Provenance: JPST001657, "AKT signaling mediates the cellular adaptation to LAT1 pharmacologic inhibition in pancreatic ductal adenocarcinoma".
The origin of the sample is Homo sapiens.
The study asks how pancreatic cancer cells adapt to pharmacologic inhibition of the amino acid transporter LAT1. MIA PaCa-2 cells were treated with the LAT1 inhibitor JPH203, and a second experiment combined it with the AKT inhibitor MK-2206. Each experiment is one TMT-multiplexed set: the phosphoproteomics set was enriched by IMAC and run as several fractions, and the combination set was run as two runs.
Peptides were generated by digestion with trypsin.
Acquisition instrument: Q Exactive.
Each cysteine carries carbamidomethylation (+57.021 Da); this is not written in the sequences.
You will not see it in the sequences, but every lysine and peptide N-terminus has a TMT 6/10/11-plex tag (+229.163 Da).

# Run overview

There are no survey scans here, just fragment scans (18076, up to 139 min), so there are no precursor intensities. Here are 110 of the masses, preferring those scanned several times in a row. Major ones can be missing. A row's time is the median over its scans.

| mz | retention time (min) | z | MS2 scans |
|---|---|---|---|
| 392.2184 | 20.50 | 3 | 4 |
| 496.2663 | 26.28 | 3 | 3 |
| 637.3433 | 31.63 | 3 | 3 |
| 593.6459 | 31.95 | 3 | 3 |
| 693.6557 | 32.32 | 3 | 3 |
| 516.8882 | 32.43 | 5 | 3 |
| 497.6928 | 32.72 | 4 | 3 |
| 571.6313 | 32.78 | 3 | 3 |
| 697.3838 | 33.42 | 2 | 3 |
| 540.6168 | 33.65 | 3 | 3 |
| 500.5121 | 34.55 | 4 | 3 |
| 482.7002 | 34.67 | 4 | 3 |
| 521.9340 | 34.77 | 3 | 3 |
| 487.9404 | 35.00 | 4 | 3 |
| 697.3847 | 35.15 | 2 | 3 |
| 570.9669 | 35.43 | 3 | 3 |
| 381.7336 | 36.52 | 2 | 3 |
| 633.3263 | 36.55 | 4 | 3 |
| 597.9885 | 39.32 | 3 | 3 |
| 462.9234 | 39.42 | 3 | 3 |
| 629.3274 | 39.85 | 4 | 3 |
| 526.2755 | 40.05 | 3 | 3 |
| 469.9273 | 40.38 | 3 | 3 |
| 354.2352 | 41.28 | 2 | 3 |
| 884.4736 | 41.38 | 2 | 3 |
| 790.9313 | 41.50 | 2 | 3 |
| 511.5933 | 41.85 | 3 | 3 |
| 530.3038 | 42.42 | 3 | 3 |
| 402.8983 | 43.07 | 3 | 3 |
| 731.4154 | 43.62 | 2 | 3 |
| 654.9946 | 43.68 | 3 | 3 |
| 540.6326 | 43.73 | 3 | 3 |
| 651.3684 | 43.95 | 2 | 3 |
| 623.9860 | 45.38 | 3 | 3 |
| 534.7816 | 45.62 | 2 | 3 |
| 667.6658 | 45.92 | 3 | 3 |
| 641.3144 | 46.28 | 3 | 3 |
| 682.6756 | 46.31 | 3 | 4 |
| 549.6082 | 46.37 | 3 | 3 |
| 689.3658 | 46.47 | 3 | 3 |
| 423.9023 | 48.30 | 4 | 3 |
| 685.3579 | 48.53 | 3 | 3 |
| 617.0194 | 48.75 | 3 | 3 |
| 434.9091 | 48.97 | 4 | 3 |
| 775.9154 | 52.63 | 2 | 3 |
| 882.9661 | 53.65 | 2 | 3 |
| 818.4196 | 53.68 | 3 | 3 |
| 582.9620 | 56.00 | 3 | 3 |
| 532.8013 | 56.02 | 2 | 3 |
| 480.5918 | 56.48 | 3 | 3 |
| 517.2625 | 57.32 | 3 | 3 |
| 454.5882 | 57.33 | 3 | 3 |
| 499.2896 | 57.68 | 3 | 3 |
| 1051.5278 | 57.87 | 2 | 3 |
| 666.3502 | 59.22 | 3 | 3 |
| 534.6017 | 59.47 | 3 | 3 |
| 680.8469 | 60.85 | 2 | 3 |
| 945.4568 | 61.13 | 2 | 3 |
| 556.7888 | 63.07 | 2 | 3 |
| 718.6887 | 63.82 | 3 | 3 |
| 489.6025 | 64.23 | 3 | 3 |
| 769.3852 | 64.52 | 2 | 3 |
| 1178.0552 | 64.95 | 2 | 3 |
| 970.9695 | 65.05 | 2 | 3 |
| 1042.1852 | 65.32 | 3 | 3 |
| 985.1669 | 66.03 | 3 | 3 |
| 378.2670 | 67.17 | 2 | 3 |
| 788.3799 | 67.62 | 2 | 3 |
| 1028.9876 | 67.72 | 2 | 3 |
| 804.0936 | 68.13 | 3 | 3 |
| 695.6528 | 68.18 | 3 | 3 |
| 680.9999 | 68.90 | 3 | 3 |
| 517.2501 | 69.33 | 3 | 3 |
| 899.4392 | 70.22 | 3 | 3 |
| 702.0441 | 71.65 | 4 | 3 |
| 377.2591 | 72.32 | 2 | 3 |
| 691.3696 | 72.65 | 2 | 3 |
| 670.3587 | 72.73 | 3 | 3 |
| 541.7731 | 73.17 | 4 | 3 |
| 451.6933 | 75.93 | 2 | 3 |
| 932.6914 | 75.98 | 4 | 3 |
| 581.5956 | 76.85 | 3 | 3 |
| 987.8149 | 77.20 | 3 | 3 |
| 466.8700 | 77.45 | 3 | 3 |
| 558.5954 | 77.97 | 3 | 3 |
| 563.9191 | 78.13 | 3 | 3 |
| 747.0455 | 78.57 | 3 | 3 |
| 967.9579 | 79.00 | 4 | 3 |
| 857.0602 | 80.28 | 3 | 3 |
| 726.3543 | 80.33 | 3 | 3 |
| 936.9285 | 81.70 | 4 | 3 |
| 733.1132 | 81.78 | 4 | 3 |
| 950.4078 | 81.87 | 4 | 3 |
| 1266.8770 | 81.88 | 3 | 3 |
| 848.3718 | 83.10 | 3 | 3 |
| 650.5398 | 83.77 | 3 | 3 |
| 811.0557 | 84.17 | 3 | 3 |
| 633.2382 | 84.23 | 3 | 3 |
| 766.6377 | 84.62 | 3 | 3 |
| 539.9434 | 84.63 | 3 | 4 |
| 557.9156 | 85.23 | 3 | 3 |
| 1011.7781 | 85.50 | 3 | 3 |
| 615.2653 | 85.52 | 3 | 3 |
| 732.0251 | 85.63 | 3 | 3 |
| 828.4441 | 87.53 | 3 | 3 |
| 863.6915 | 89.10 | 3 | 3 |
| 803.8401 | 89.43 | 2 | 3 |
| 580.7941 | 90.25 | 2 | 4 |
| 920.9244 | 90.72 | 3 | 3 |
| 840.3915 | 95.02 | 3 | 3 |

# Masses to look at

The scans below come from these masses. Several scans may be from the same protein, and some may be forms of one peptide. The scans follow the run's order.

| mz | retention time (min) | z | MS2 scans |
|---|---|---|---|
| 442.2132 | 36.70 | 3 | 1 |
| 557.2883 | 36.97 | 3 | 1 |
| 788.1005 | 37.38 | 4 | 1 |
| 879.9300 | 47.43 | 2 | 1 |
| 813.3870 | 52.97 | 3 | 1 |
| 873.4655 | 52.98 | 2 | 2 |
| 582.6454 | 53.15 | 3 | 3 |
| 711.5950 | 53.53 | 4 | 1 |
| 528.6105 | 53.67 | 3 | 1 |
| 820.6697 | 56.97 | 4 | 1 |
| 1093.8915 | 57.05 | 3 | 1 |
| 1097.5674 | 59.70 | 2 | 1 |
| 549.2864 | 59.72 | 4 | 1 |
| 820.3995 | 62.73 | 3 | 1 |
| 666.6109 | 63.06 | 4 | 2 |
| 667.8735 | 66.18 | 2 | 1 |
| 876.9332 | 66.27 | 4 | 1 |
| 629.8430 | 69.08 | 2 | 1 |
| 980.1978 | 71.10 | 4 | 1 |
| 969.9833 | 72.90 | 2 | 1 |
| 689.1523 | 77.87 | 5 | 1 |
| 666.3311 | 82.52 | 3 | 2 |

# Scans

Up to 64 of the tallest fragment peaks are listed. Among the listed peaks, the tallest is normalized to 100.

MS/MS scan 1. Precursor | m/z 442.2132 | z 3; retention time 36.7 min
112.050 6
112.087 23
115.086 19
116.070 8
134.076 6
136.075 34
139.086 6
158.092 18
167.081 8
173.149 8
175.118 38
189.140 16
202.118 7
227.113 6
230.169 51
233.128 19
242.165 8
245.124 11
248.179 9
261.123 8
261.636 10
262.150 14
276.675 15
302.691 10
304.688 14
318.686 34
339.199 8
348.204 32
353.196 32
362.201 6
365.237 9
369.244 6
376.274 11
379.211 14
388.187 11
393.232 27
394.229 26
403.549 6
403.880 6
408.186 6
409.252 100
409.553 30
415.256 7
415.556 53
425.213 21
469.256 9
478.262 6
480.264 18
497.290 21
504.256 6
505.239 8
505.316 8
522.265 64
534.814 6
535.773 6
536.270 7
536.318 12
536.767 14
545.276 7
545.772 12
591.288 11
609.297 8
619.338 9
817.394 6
Top hit: YSRS[Phospho]PYSR
Probability: 0.99
Fragment matches: y4 at 522.265, intact tag at 230.169, y1 at 175.118, b3²⁺ at 318.686, imm Y at 136.075, b4-H3PO4²⁺ at 353.196, precursor-H3PO4³⁺ at 409.553, b1 at 393.232, imm R-NH3 at 112.087, y3 at 425.213, b2 at 480.264, y1-NH3 at 158.092, y2 at 262.150, y2-NH3 at 245.124, y5-H3PO4 at 591.288, y4²⁺ at 261.636, b3-NH3 at 619.338, a1 at 365.237, y4-NH3 at 505.239, y3-NH3 at 408.186, y4-H2O at 504.256

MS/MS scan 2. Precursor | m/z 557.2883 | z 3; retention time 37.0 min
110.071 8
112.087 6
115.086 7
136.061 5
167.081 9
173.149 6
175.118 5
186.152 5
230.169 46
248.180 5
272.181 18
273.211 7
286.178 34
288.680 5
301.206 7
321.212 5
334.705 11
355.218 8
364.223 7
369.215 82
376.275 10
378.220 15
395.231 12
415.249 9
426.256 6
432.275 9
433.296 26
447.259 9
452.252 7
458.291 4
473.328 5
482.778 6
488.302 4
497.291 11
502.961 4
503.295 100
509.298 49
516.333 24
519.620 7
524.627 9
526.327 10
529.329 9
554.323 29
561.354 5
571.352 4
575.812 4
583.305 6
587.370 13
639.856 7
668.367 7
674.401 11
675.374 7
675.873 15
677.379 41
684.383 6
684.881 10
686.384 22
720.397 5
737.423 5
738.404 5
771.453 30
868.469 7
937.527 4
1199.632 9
Top hit: AGGRPS[Phospho]PSAM[Oxidation]GK
Probability: 0.85
Runners-up: AGGRPSPS[Phospho]AM[Oxidation]GK - 0.10
The fragments leave the site open.
Fragment matches (first sequence): b6-H3PO4²⁺ at 369.215, intact tag at 230.169, b4²⁺ at 286.178, y6-CH4SO at 771.453, b4-NH3 at 554.323, y2 at 433.296, y3-CH4SO at 516.333, y4-CH4SO at 587.370, b5²⁺ at 334.705, y5-CH4SO at 674.401, y1 at 376.275, precursor-H3PO4³⁺ at 524.627, b3 at 415.249, b1 at 301.206, a1 at 273.211, imm R-NH3 at 112.087, y5 at 738.404, b6-H3PO4 at 737.423, b4 at 571.352

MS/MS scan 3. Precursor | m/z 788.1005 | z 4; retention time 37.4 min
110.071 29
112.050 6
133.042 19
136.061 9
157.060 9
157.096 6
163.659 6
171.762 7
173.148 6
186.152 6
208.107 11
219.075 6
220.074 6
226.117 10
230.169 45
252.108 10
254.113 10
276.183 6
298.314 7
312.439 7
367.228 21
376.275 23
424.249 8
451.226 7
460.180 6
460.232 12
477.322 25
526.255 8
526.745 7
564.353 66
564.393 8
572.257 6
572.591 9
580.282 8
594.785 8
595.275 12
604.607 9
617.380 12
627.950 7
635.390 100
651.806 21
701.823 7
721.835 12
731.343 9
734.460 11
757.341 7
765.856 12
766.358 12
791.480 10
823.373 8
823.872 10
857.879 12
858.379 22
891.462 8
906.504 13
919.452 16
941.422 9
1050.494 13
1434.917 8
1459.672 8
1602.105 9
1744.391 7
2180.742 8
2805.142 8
Top hit: HGPSSSHMHNTGADS[Phospho]PSCSN[Deamidated]GVASTK
Probability: 0.90
Fragment matches: y4 at 635.390, y3 at 564.353, intact tag at 230.169, imm H at 110.071, y2 at 477.322, y1 at 376.275, b15-H3PO4²⁺ isotope at 858.379, b1 at 367.228, imm C(cam) at 133.042, b7 at 919.452, b8 at 1050.494, y7 at 906.504, b13²⁺ isotope at 766.358, b7²⁺ at 460.232, y4-H2O at 617.380, b15-H3PO4²⁺ at 857.879, b13²⁺ at 765.856, y5 at 734.460, b14²⁺ isotope at 823.872, y6 at 791.480, int HN at 252.108, b2 at 424.249, b14²⁺ at 823.373, b12 at 1459.672, a7 at 891.462, b7-H2O²⁺ at 451.226, b11²⁺ at 701.823, b13-NH3²⁺ at 757.341, int GV at 157.096

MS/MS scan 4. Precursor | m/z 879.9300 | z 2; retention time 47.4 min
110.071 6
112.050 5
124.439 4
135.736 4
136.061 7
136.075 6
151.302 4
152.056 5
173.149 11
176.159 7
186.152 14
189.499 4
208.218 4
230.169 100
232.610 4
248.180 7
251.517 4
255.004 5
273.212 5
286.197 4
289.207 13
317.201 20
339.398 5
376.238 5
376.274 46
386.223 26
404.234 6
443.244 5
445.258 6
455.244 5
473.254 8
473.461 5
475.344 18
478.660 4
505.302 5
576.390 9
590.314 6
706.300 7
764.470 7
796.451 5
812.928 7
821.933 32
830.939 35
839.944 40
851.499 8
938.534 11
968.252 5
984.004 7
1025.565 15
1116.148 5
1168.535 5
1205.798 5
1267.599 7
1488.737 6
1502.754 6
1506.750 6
Top hit: SSS[Phospho]YSSSSTTVK
Probability: 0.70
Runners-up: SSSY[Phospho]SSSSTTVK - 0.15; SS[Phospho]SYSSSSTTVK - 0.10
The fragments leave the site open.
Fragment matches (first sequence): intact tag at 230.169, y1 at 376.274, precursor-H3PO4²⁺ at 830.939, b2-H2O at 386.223, b1 at 317.201, y2 at 475.344, y8 at 1025.565, a1 at 289.207, y7 at 938.534, y3 at 576.390, b3-H3PO4 at 473.254, y6 at 851.499, y5 at 764.470, imm Y at 136.075, b2 at 404.234, a2 at 376.238

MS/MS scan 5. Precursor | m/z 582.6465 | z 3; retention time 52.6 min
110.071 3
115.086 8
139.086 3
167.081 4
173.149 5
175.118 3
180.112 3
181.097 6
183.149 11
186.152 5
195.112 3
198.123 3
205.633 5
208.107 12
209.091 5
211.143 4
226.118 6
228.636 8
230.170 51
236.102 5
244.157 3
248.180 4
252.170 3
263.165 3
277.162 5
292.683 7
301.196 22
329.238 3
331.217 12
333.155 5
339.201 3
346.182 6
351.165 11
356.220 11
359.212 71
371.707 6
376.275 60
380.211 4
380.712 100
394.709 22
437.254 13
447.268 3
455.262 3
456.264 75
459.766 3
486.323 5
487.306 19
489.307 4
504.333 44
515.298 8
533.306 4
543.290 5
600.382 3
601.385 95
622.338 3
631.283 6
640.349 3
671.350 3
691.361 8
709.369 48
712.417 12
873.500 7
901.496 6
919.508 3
Top hit: EPPSS[Phospho]PLQPQK
Probability: 0.98
Fragment matches: y3 at 601.385, b2 at 456.264, b1 at 359.212, y1 at 376.275, intact tag at 230.170, b5-H3PO4 at 709.369, y2 at 504.333, y3²⁺ at 301.196, y2-NH3 at 487.306, y4-NH3 at 712.417, a1 at 331.217, int PL-CO at 183.149, y3-NH3²⁺ at 292.683, int QP at 226.118, y2-H2O at 486.323, int PL at 211.143, b4 at 640.349, y2-NH3²⁺ at 244.157, int PP at 195.112, int QP-CO at 198.123, b7-H3PO4 at 919.508, int PLQ at 339.201, b4-H2O at 622.338

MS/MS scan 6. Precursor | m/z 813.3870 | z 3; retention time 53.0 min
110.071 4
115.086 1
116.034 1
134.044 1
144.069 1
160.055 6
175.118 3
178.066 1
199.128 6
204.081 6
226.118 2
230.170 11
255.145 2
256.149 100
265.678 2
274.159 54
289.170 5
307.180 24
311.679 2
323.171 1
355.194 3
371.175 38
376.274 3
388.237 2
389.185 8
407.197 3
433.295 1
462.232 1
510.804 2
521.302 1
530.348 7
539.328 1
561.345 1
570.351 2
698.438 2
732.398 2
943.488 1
Top hit: no peptide assigned

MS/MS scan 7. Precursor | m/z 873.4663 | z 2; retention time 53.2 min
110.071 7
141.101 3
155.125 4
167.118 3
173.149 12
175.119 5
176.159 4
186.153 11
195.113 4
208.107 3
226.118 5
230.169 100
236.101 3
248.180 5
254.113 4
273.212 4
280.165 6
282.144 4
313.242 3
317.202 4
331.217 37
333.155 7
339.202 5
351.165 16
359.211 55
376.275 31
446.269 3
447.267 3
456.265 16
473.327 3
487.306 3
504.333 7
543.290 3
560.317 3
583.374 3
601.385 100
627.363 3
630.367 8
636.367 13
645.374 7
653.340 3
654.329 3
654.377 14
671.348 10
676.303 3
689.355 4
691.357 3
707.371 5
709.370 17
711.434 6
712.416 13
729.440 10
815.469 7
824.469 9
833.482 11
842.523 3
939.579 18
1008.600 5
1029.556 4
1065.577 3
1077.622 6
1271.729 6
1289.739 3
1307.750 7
The same neutral mass as scan 5, at another charge. The peaks in common include scan 5's b1, b2, y1, y2 and y3.
Top hit: EPPSS[Phospho]PLQPQK
Probability: 0.90
Runners-up: EPPS[Phospho]SPLQPQK - 0.10
The fragments leave the site open.
Fragment matches (first sequence): intact tag at 230.169, y3 at 601.385, b1 at 359.211, a1 at 331.217, y1 at 376.275, y6 at 939.579, b5-H3PO4 at 709.370, b2 at 456.265, y4-NH3 at 712.416, y4 at 729.440, precursor-H3PO4²⁺ at 824.469, y2 at 504.333, y10-H3PO4²⁺ at 645.374, y4-H2O at 711.434, int QP at 226.118, y7-H3PO4 at 1008.600, int PLQ at 339.202, int PP at 195.113, int PPS at 282.144, y2-NH3 at 487.306, y10-H3PO4 at 1289.739, y5 at 842.523, y3-H2O at 583.374, int PP-CO at 167.118

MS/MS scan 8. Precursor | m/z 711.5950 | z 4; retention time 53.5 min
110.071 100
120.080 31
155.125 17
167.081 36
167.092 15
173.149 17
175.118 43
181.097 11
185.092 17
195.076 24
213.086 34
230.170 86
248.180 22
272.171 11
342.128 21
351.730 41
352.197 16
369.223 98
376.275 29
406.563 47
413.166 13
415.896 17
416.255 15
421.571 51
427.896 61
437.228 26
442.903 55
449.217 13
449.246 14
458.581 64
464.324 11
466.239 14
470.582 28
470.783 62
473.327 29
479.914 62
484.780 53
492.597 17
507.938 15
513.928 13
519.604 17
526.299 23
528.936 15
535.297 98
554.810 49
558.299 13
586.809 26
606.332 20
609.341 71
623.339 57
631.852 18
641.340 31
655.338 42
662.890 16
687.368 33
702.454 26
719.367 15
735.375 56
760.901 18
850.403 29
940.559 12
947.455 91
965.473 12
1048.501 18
Top hit: KDEHM[Oxidation]GHQFLTPDEAPS[Phospho]PPR
Probability: 0.99
Fragment matches: imm H at 110.071, y3 at 369.223, y5-H3PO4 at 535.297, y9-H3PO4 at 947.455, intact tag at 230.170, b8³⁺ at 479.914, y7-H3PO4 at 735.375, b4²⁺ at 484.780, y1 at 175.118, b7²⁺ at 655.338, b2²⁺ at 351.730, int PD at 213.086, imm F at 120.080, y8-H3PO4 at 850.403, b2 at 702.454, b7³⁺ at 437.228, b6²⁺ at 586.809, int PDE at 342.128, y6-H3PO4 at 606.332, y10-H3PO4 at 1048.501, int PD-CO at 185.092, y3-NH3 at 352.197, b9³⁺ at 528.936, b8²⁺ at 719.367, b3²⁺ at 416.255, b5²⁺ at 558.299, int PDEA at 413.166, y2 at 272.171

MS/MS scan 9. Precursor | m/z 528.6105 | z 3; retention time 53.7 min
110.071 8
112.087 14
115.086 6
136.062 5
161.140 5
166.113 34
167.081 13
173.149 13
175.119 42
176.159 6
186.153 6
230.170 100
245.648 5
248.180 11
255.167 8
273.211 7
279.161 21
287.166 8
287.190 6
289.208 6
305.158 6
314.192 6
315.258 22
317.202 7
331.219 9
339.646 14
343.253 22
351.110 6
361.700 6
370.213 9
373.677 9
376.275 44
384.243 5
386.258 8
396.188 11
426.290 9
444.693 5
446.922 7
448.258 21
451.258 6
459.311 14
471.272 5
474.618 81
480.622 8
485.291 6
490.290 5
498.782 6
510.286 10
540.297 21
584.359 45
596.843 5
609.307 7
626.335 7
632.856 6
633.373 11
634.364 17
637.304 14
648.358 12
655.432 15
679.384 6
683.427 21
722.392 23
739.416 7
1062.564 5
Top hit: LM[Oxidation]TGVIS[Phospho]PERR
Probability: 0.99
Fragment matches: intact tag at 230.170, b4-CH4SO at 584.359, y1 at 175.119, y2²⁺ at 166.113, a1 at 315.258, b1 at 343.253, y8-H3PO4²⁺ at 448.258, y4²⁺ at 279.161, b5-CH4SO at 683.427, imm R-NH3 at 112.087, b4 at 648.358, b2-CH4SO at 426.290, y6-H3PO4²⁺ at 370.213, y2 at 331.219, y6-H3PO4 at 739.416, y5-H3PO4 at 626.335, y9-H3PO4²⁺ at 498.782, y2-NH3 at 314.192, b2 at 490.290

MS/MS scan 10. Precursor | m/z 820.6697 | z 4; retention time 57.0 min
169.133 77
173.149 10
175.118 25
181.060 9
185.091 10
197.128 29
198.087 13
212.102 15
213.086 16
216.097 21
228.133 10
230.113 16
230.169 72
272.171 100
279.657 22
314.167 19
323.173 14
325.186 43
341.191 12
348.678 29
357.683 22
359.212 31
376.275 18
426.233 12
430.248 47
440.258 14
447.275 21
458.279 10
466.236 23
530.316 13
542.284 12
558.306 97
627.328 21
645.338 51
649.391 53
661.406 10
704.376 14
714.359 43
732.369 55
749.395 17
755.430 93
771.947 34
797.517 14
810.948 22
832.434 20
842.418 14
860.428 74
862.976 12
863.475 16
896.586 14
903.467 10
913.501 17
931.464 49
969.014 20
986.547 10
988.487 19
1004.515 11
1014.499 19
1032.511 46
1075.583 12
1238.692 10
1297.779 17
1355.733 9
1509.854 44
Top hit: EAQSSQATPVQTSQPDSSNIVKVS[Phospho]PR
Probability: 0.99
Fragment matches: y2 at 272.171, b3 at 558.306, y12-H3PO4²⁺ at 755.430, int PV-CO at 169.133, b6 at 860.428, intact tag at 230.169, b5 at 732.369, y10-H3PO4²⁺ at 649.391, b4 at 645.338, b7 at 931.464, b2 at 430.248, b8 at 1032.511, y12-H3PO4 at 1509.854, int PVQ at 325.186, b5-H2O at 714.359, b1 at 359.212, int PV at 197.128, y1 at 175.118, b4-H2O at 627.328, int QS at 216.097, a6 at 832.434, b8-H2O at 1014.499, y15-H3PO4²⁺ at 913.501, y10-H3PO4 at 1297.779, int PD at 213.086, int QT at 230.113, y14-H3PO4²⁺ isotope at 863.475, int QT-H2O at 212.102, b6-H2O at 842.418, y6-H3PO4 at 896.586, y4-H3PO4 at 440.258, a5 at 704.376, y5-H3PO4 at 797.517, a3 at 530.316, int QS-H2O at 198.087, y3-H3PO4 at 341.191, y18-H3PO4²⁺ at 1075.583, y14-H3PO4²⁺ at 862.976, int TPVQ at 426.233, a8 at 1004.515, a7 at 903.467, int PD-CO at 185.091, int VQ at 228.133

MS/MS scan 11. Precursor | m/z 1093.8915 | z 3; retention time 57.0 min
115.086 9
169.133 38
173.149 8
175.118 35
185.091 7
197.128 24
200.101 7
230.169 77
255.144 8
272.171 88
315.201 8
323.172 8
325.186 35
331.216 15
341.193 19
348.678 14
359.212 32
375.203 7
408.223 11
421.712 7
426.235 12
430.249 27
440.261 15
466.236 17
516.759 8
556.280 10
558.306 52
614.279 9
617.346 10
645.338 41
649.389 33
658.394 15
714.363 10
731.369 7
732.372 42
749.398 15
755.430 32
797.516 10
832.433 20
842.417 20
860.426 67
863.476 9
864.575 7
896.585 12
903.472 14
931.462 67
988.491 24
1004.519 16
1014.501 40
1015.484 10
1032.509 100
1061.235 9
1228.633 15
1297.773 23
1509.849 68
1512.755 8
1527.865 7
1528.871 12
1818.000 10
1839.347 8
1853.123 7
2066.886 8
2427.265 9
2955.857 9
The same neutral mass as scan 10, in a different charge state and at about the same time. Recurring here: that scan's b3, b4, b5, b6, b7, b8, y1 and y2.
Top hit: EAQSSQATPVQTSQPDSSNIVKVS[Phospho]PR
Probability: 0.99
Fragment matches: b8 at 1032.509, y2 at 272.171, intact tag at 230.169, y12-H3PO4 at 1509.849, b7 at 931.462, b6 at 860.426, b3 at 558.306, b5 at 732.372, b4 at 645.338, b8-H2O at 1014.501, int PV-CO at 169.133, y1 at 175.118, int PVQ at 325.186, y10-H3PO4²⁺ at 649.389, b1 at 359.212, y12-H3PO4²⁺ at 755.430, b2 at 430.249, int PV at 197.128, y10-H3PO4 at 1297.773, a6 at 832.433, b6-H2O at 842.417, y3-H3PO4 at 341.193, a8 at 1004.519, b10 at 1228.633, y4-H3PO4 at 440.261, a1 at 331.216, a7 at 903.472, y6-H3PO4 at 896.585, int TPVQ at 426.235, y5-H3PO4 at 797.516, b5-H2O at 714.363, b8-NH3 at 1015.484, a4 at 617.346, precursor-H3PO4³⁺ at 1061.235, int PDSSNI at 614.279, y2-NH3 at 255.144, int AQ at 200.101

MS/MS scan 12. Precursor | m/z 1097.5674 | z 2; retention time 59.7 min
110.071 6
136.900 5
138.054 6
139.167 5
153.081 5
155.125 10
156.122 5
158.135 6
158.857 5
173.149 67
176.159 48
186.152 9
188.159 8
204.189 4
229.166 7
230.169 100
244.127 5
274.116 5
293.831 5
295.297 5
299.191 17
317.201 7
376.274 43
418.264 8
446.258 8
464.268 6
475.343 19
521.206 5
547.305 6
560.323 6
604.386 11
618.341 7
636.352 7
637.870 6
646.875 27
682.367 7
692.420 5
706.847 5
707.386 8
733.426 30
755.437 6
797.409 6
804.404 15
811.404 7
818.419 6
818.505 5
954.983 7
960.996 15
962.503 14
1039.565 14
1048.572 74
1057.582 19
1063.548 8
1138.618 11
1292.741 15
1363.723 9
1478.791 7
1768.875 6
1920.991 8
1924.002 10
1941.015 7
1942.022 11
Top hit: SFT[Phospho]AADSKDEEVK
Probability: 0.85
Runners-up: S[Phospho]FTAADSKDEEVK - 0.15
The fragments leave the site open.
Fragment matches (first sequence): intact tag at 230.169, precursor-H3PO4²⁺ at 1048.572, y1 at 376.274, y4 at 733.426, y7²⁺ at 646.875, y2 at 475.343, b6-H3PO4 at 804.404, y7 at 1292.741, y3 at 604.386, b9-H3PO4 at 1363.723, b2-H2O at 446.258, b11-H3PO4²⁺ at 811.404, y9 at 1478.791, b4-H3PO4 at 618.341, b1 at 317.201, b9-H3PO4²⁺ at 682.367, int DSK at 560.323, b2 at 464.268, y7-H2O²⁺ at 637.870, b3-H3PO4 at 547.305

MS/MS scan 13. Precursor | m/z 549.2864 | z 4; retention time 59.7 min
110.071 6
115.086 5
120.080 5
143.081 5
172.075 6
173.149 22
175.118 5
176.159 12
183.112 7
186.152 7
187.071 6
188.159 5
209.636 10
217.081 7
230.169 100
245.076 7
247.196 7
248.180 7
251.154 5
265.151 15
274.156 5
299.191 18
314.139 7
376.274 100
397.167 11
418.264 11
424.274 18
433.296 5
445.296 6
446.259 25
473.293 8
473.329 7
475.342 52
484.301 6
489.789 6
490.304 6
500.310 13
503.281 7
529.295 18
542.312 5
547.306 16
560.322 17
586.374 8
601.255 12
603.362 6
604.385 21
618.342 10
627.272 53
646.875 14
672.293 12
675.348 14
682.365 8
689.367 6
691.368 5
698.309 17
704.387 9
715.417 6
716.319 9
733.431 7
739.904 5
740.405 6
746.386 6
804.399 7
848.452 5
The same neutral mass as scan 12, in a different charge state and at about the same time. A modification may sit on another residue here, which would move the fragments between the two sites. Shared peaks include that scan's y1, y2, y3, y4 and y7²⁺.
Top hit: S[Phospho]FTAADSKDEEVK
Probability: 0.99
Fragment matches: y1 at 376.274, intact tag at 230.169, b3-H2O at 627.272, y2 at 475.342, b2-H3PO4 at 446.259, y3 at 604.385, b4-H2O at 698.309, int DSK at 560.322, b3-H3PO4 at 547.306, y7²⁺ at 646.875, int DSKD at 675.348, b1 at 397.167, b4-H3PO4 at 618.342, y8²⁺ at 704.387, b4 at 716.319, int KD at 473.293, y3-H2O at 586.374, b9-H3PO4²⁺ at 682.365, y4 at 733.431, int DE-CO at 217.081, b6-H3PO4 at 804.399, int DE at 245.076, int SKDE at 689.367, y9²⁺ isotope at 740.405, y6²⁺ at 603.362, y4-H2O at 715.417, int AD at 187.071, int SK at 445.296, int AA-CO at 115.086, y9²⁺ at 739.904, int AA at 143.081, int DSK-H2O at 542.312, imm F at 120.080, y5 at 848.452

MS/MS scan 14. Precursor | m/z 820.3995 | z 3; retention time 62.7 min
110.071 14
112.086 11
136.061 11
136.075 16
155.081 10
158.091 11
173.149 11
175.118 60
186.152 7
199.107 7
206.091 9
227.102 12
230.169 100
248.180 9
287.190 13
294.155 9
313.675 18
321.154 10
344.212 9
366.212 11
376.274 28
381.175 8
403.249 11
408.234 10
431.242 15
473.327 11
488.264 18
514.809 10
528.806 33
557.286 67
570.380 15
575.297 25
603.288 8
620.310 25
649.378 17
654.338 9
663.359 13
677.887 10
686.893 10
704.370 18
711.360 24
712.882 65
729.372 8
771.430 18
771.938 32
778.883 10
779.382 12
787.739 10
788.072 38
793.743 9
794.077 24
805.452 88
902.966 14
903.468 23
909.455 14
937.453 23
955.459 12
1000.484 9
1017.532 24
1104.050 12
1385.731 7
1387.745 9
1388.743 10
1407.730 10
Top hit: GGSGS[Phospho]PGPEPPGRPDGPSLLYR
Probability: 0.99
Fragment matches: intact tag at 230.169, y7 at 805.452, b5-H3PO4 at 557.286, y13²⁺ at 712.882, y1 at 175.118, int PPGRPD at 620.310, b7-H3PO4 at 711.360, y9 at 1017.532, y17²⁺ isotope at 903.468, b9-H3PO4 at 937.453, y13-NH3²⁺ at 704.370, b4 at 488.264, imm Y at 136.075, b3 at 431.242, y17²⁺ at 902.966, b1 at 287.190, b15-H3PO4²⁺ isotope at 779.382, int PE at 227.102, a3 at 403.249, y1-NH3 at 158.091, imm R-NH3 at 112.086, int PG at 155.081, b15-H3PO4²⁺ at 778.883, int PPGR at 408.234, y2-NH3 at 321.154, precursor-H3PO4³⁺ at 787.739, y13-NH3 at 1407.730, b6-H3PO4 at 654.338, b2 at 344.212, int PGPE at 381.175, int PE-CO at 199.107

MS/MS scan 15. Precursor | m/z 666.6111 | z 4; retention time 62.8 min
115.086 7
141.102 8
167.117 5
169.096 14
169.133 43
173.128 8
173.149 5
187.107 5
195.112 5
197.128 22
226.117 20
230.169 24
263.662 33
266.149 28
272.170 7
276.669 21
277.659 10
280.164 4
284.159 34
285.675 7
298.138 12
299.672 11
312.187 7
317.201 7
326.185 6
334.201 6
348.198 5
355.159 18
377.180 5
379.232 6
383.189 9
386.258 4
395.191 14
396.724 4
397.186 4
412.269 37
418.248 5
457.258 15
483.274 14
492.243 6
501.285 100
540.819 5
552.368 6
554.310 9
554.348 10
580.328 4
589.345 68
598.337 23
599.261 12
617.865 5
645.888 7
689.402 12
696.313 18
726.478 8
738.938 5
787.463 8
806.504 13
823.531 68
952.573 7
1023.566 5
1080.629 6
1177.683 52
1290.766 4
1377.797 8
Top hit: unidentified

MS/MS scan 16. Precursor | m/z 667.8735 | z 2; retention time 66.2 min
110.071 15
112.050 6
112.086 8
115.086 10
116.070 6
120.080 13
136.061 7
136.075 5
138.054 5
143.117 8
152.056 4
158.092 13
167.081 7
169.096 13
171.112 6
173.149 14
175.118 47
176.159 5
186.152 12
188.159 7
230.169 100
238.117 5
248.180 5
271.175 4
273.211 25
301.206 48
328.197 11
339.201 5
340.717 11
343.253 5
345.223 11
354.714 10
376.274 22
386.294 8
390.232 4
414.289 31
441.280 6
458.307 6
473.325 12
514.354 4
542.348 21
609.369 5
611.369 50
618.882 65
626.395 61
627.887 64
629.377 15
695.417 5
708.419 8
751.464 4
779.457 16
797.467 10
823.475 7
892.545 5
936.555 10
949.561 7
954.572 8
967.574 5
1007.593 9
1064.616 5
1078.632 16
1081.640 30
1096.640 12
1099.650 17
Top hit: ALQS[Phospho]PALGLR
Probability: 0.99
Fragment matches: intact tag at 230.169, precursor-H3PO4²⁺ at 618.882, y6 at 626.395, b4-H3PO4 at 611.369, b1 at 301.206, y1 at 175.118, b2 at 414.289, a1 at 273.211, b3 at 542.348, b6-H3PO4 at 779.457, int PA at 169.096, y1-NH3 at 158.092, y3-NH3 at 328.197, y3 at 345.223, y9-H3PO4 at 936.555, b5-H3PO4 at 708.419, a2 at 386.294, imm R-NH3 at 112.086, int LG-CO at 143.117, b8-H3PO4 at 949.561, y8-H3PO4 at 823.475, y4 at 458.307, y4-NH3 at 441.280, int LG at 171.112, y6-NH3 at 609.369, y7-H3PO4 at 695.417, int PALG at 339.201, b7-H3PO4 at 892.545, a3 at 514.354, y2-NH3 at 271.175

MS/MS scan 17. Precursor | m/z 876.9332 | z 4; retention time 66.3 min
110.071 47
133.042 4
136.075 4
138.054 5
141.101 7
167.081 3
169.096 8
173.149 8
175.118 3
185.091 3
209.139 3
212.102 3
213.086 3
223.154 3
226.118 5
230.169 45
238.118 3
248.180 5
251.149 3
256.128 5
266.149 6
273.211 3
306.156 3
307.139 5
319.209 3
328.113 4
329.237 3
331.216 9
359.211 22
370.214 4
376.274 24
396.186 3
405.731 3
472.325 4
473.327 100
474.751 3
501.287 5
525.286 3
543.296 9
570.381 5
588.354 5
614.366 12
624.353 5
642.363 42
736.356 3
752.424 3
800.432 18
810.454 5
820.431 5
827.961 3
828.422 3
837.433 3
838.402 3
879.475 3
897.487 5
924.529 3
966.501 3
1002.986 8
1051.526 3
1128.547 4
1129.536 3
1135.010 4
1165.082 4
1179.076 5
Top hit: EPSVPASCAVSATYERS[Phospho]PSPAHLPDDPK isolated at M+1
Probability: 0.35
Runners-up: EPSVPASCAVSATYERSPS[Phospho]PAHLPDDPK isolated at M+1 - 0.25; EPSVPASCAVS[Phospho]ATYERSPSPAHLPDDPK isolated at M+1 - 0.10; EPSVPASCAVSATY[Phospho]ERSPSPAHLPDDPK isolated at M+1 - 0.05
The fragments leave the site open.
Fragment matches (first sequence): y2 at 473.327, imm H at 110.071, intact tag at 230.169, b4 at 642.363, y1 at 376.274, b1 at 359.211, y5 at 800.432, a4 at 614.366, a1 at 331.216, b3 at 543.296, int PA at 169.096, int PA-CO at 141.101, b4-H2O at 624.353, b7 at 897.487, int PAS at 256.128, b6 at 810.454, y3 at 588.354, b19-NH3²⁺ at 1135.010, imm C(cam) at 133.042, int PDD at 328.113, b9 at 1128.547, imm Y at 136.075, int PS at 185.091, b3-H2O at 525.286, int PS-H2O at 167.081, b7-H2O at 879.475, int HL-CO at 223.154, int HL at 251.149, int PAS-H2O at 238.118, int PAH at 306.156, int PD at 213.086

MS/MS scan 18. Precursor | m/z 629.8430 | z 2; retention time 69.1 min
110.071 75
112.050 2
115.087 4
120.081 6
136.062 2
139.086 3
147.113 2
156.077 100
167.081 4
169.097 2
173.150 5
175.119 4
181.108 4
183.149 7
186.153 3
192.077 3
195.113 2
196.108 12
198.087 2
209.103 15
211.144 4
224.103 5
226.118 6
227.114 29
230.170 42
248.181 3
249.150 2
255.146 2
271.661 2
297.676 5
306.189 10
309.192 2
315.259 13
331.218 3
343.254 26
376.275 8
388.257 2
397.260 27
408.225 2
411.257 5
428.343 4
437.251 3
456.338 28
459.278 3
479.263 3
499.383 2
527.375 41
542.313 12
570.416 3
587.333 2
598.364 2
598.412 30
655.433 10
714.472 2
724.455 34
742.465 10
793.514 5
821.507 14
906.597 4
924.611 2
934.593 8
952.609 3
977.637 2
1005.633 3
Top hit: LLAAGS[Phospho]PLAH
Probability: 0.99
Fragment matches: y1 at 156.077, imm H at 110.071, intact tag at 230.170, b3 at 527.375, b6-H3PO4 at 724.455, b4 at 598.412, y2 at 227.114, b2 at 456.338, b1 at 343.254, y2-H2O at 209.103, b7-H3PO4 at 821.507, a1 at 315.259, b5 at 655.433, b8-H3PO4 at 934.593, int PL-CO at 183.149, int PL at 211.144, a2 at 428.343, a4 at 570.416, y4 at 437.251, b9-H3PO4 at 1005.633, a3 at 499.383

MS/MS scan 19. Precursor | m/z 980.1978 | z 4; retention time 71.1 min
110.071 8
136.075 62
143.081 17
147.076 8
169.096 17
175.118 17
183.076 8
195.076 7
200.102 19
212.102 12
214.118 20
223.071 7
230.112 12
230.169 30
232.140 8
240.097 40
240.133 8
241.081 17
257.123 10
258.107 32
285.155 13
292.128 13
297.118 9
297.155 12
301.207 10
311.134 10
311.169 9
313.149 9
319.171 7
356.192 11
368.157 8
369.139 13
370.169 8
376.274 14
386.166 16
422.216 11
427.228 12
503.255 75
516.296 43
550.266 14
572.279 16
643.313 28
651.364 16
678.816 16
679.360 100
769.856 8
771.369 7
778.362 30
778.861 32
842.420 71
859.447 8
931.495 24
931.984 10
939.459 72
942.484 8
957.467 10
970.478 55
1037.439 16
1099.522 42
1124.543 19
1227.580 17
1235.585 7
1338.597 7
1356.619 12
Top hit: ASQYYQEQEQAAAAAAAASTQAQQGQPAQAS[Phospho]PSSGR
Probability: 0.90
Fragment matches: b4 at 679.360, y5 at 503.255, y10-H3PO4 at 939.459, b5 at 842.420, imm Y at 136.075, b6 at 970.478, b3 at 516.296, b7 at 1099.522, int QE-H2O at 240.097, int QE at 258.107, intact tag at 230.169, y7-H3PO4 at 643.313, int AAA at 214.118, y12-H3PO4 at 1124.543, int QA at 200.102, b8 at 1227.580, int PA at 169.096, y1 at 175.118, int AA at 143.081, y6-H3PO4 at 572.279, y10 at 1037.439, int QEQ at 386.166, a4 at 651.364, int AAAA at 285.155, int QY at 292.128, b9 at 1356.619, int TQ at 230.112, int QPA at 297.155, int TQ-H2O at 212.102, int QQ at 257.123, b1 at 301.207, int QEQ-H2O at 368.157, a6 at 942.484, y2 at 232.140, y8-H3PO4 at 771.369, y3 at 319.171

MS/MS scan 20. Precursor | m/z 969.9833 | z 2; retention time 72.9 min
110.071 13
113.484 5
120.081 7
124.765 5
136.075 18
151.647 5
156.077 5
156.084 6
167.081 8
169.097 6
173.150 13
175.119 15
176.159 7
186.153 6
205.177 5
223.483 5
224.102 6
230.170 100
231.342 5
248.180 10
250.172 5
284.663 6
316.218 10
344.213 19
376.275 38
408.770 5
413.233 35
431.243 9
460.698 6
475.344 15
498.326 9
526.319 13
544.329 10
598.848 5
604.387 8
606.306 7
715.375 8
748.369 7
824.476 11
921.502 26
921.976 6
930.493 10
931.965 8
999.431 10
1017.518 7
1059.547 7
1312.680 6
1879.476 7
Top hit: NSIQFT[Phospho]DGYEVK
Probability: 0.90
Runners-up: NS[Phospho]IQFTDGYEVK - 0.05
The fragments leave the site open.
Fragment matches (first sequence): intact tag at 230.170, y1 at 376.275, b2-H2O at 413.233, b1 at 344.213, imm Y at 136.075, y2 at 475.344, b3-H2O at 526.319, y5 at 824.476, a1 at 316.218, b3 at 544.329, b2 at 431.243, y3 at 604.387, imm F at 120.081, b7-H3PO4 at 1017.518

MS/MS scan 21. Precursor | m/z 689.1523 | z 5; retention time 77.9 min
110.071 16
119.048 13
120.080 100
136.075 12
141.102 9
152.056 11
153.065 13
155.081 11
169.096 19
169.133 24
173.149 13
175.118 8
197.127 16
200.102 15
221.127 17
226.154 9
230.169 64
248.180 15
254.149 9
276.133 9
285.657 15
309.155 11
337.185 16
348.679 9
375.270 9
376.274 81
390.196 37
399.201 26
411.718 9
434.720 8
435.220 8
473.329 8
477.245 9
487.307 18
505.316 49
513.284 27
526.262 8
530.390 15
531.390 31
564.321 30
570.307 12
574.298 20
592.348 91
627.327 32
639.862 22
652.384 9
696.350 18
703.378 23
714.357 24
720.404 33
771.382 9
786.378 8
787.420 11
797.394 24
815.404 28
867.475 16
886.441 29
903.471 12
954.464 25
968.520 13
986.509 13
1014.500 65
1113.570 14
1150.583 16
Top hit: no confident match

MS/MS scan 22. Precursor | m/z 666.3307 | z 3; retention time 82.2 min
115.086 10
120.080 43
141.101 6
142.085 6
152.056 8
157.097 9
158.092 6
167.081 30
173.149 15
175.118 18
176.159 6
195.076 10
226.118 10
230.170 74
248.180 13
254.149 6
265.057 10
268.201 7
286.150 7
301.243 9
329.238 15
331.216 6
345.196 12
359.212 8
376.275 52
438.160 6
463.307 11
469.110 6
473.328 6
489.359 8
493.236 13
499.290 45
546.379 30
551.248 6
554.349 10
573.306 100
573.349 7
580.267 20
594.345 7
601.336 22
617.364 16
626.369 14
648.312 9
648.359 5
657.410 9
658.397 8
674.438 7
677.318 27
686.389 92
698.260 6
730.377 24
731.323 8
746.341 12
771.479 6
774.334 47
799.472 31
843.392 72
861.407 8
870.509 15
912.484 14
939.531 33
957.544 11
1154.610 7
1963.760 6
Top hit: DLDLLASVPS[Phospho]PSSSGSR
Probability: 0.98
Fragment matches: b3 at 573.306, b4 at 686.389, intact tag at 230.170, y9-H3PO4 at 843.392, b7-H2O at 939.531, b5 at 799.472, y7 at 677.318, y6 at 580.267, y1 at 175.118, b6 at 870.509, y5 at 493.236, y8-H3PO4 at 746.341, b1 at 345.196, b7 at 957.544, a4 at 658.397, a5 at 771.479, y1-NH3 at 158.092

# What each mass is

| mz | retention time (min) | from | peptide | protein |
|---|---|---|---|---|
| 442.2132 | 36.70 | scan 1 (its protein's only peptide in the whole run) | YSRS[Phospho]PYSR | SRSF8 (rests on one peptide) |
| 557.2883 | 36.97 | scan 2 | AGGRPS[Phospho]PSAM[Oxidation]GK (site uncertain) | LARP4B |
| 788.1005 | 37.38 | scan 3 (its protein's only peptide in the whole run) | HGPSSSHMHNTGADS[Phospho]PSCSN[Deamidated]GVASTK | RANBP10 (rests on one peptide) |
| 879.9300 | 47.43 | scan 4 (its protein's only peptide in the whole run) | SSS[Phospho]YSSSSTTVK (site uncertain) | F2RL1 (rests on one peptide) |
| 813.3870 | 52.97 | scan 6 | no label | - |
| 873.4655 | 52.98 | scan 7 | EPPSS[Phospho]PLQPQK (site uncertain) | LARP4B |
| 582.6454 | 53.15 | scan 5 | EPPSS[Phospho]PLQPQK | LARP4B |
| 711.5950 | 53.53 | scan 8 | KDEHM[Oxidation]GHQFLTPDEAPS[Phospho]PPR | ZDHHC14 |
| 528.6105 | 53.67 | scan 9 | LM[Oxidation]TGVIS[Phospho]PERR | MELK |
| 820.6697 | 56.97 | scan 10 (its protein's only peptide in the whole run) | EAQSSQATPVQTSQPDSSNIVKVS[Phospho]PR | XRN1 (rests on one peptide) |
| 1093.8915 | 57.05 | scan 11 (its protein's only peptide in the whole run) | EAQSSQATPVQTSQPDSSNIVKVS[Phospho]PR | XRN1 (rests on one peptide) |
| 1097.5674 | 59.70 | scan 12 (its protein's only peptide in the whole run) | SFT[Phospho]AADSKDEEVK (site uncertain) | SLC66A2 (rests on one peptide) |
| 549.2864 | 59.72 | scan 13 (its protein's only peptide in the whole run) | S[Phospho]FTAADSKDEEVK | SLC66A2 (rests on one peptide) |
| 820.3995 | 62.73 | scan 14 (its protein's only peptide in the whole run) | GGSGS[Phospho]PGPEPPGRPDGPSLLYR | HIC1 (rests on one peptide) |
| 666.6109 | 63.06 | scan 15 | no label | - |
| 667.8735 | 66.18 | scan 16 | ALQS[Phospho]PALGLR | IQGAP1 |
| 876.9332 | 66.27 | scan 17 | EPSVPASCAVSATYERS[Phospho]PSPAHLPDDPK isolated at M+1 (site uncertain) | LARP4B |
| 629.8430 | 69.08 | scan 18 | LLAAGS[Phospho]PLAH | ZDHHC14 |
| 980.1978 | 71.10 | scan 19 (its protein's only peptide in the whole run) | ASQYYQEQEQAAAAAAAASTQAQQGQPAQAS[Phospho]PSSGR | MINDY2 (rests on one peptide) |
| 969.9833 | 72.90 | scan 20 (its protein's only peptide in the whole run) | NSIQFT[Phospho]DGYEVK (site uncertain) | RPS6KA3 (rests on one peptide) |
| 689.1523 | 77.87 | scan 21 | no label | - |
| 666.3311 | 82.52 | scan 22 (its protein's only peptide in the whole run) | DLDLLASVPS[Phospho]PSSSGSR | SMAP2 (rests on one peptide) |

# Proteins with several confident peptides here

- Scans 2, 5, 7 and 17: 3 peptides of La-related protein 4B (LARP4B, Q92615). These scans cover residues 583-610, 660-670 and 713-724 of its 738 residues.
- Scans 8 and 18: 2 peptides of Palmitoyltransferase ZDHHC14 (ZDHHC14, Q8IZN3). These scans cover residues 430-459 of its 488 residues.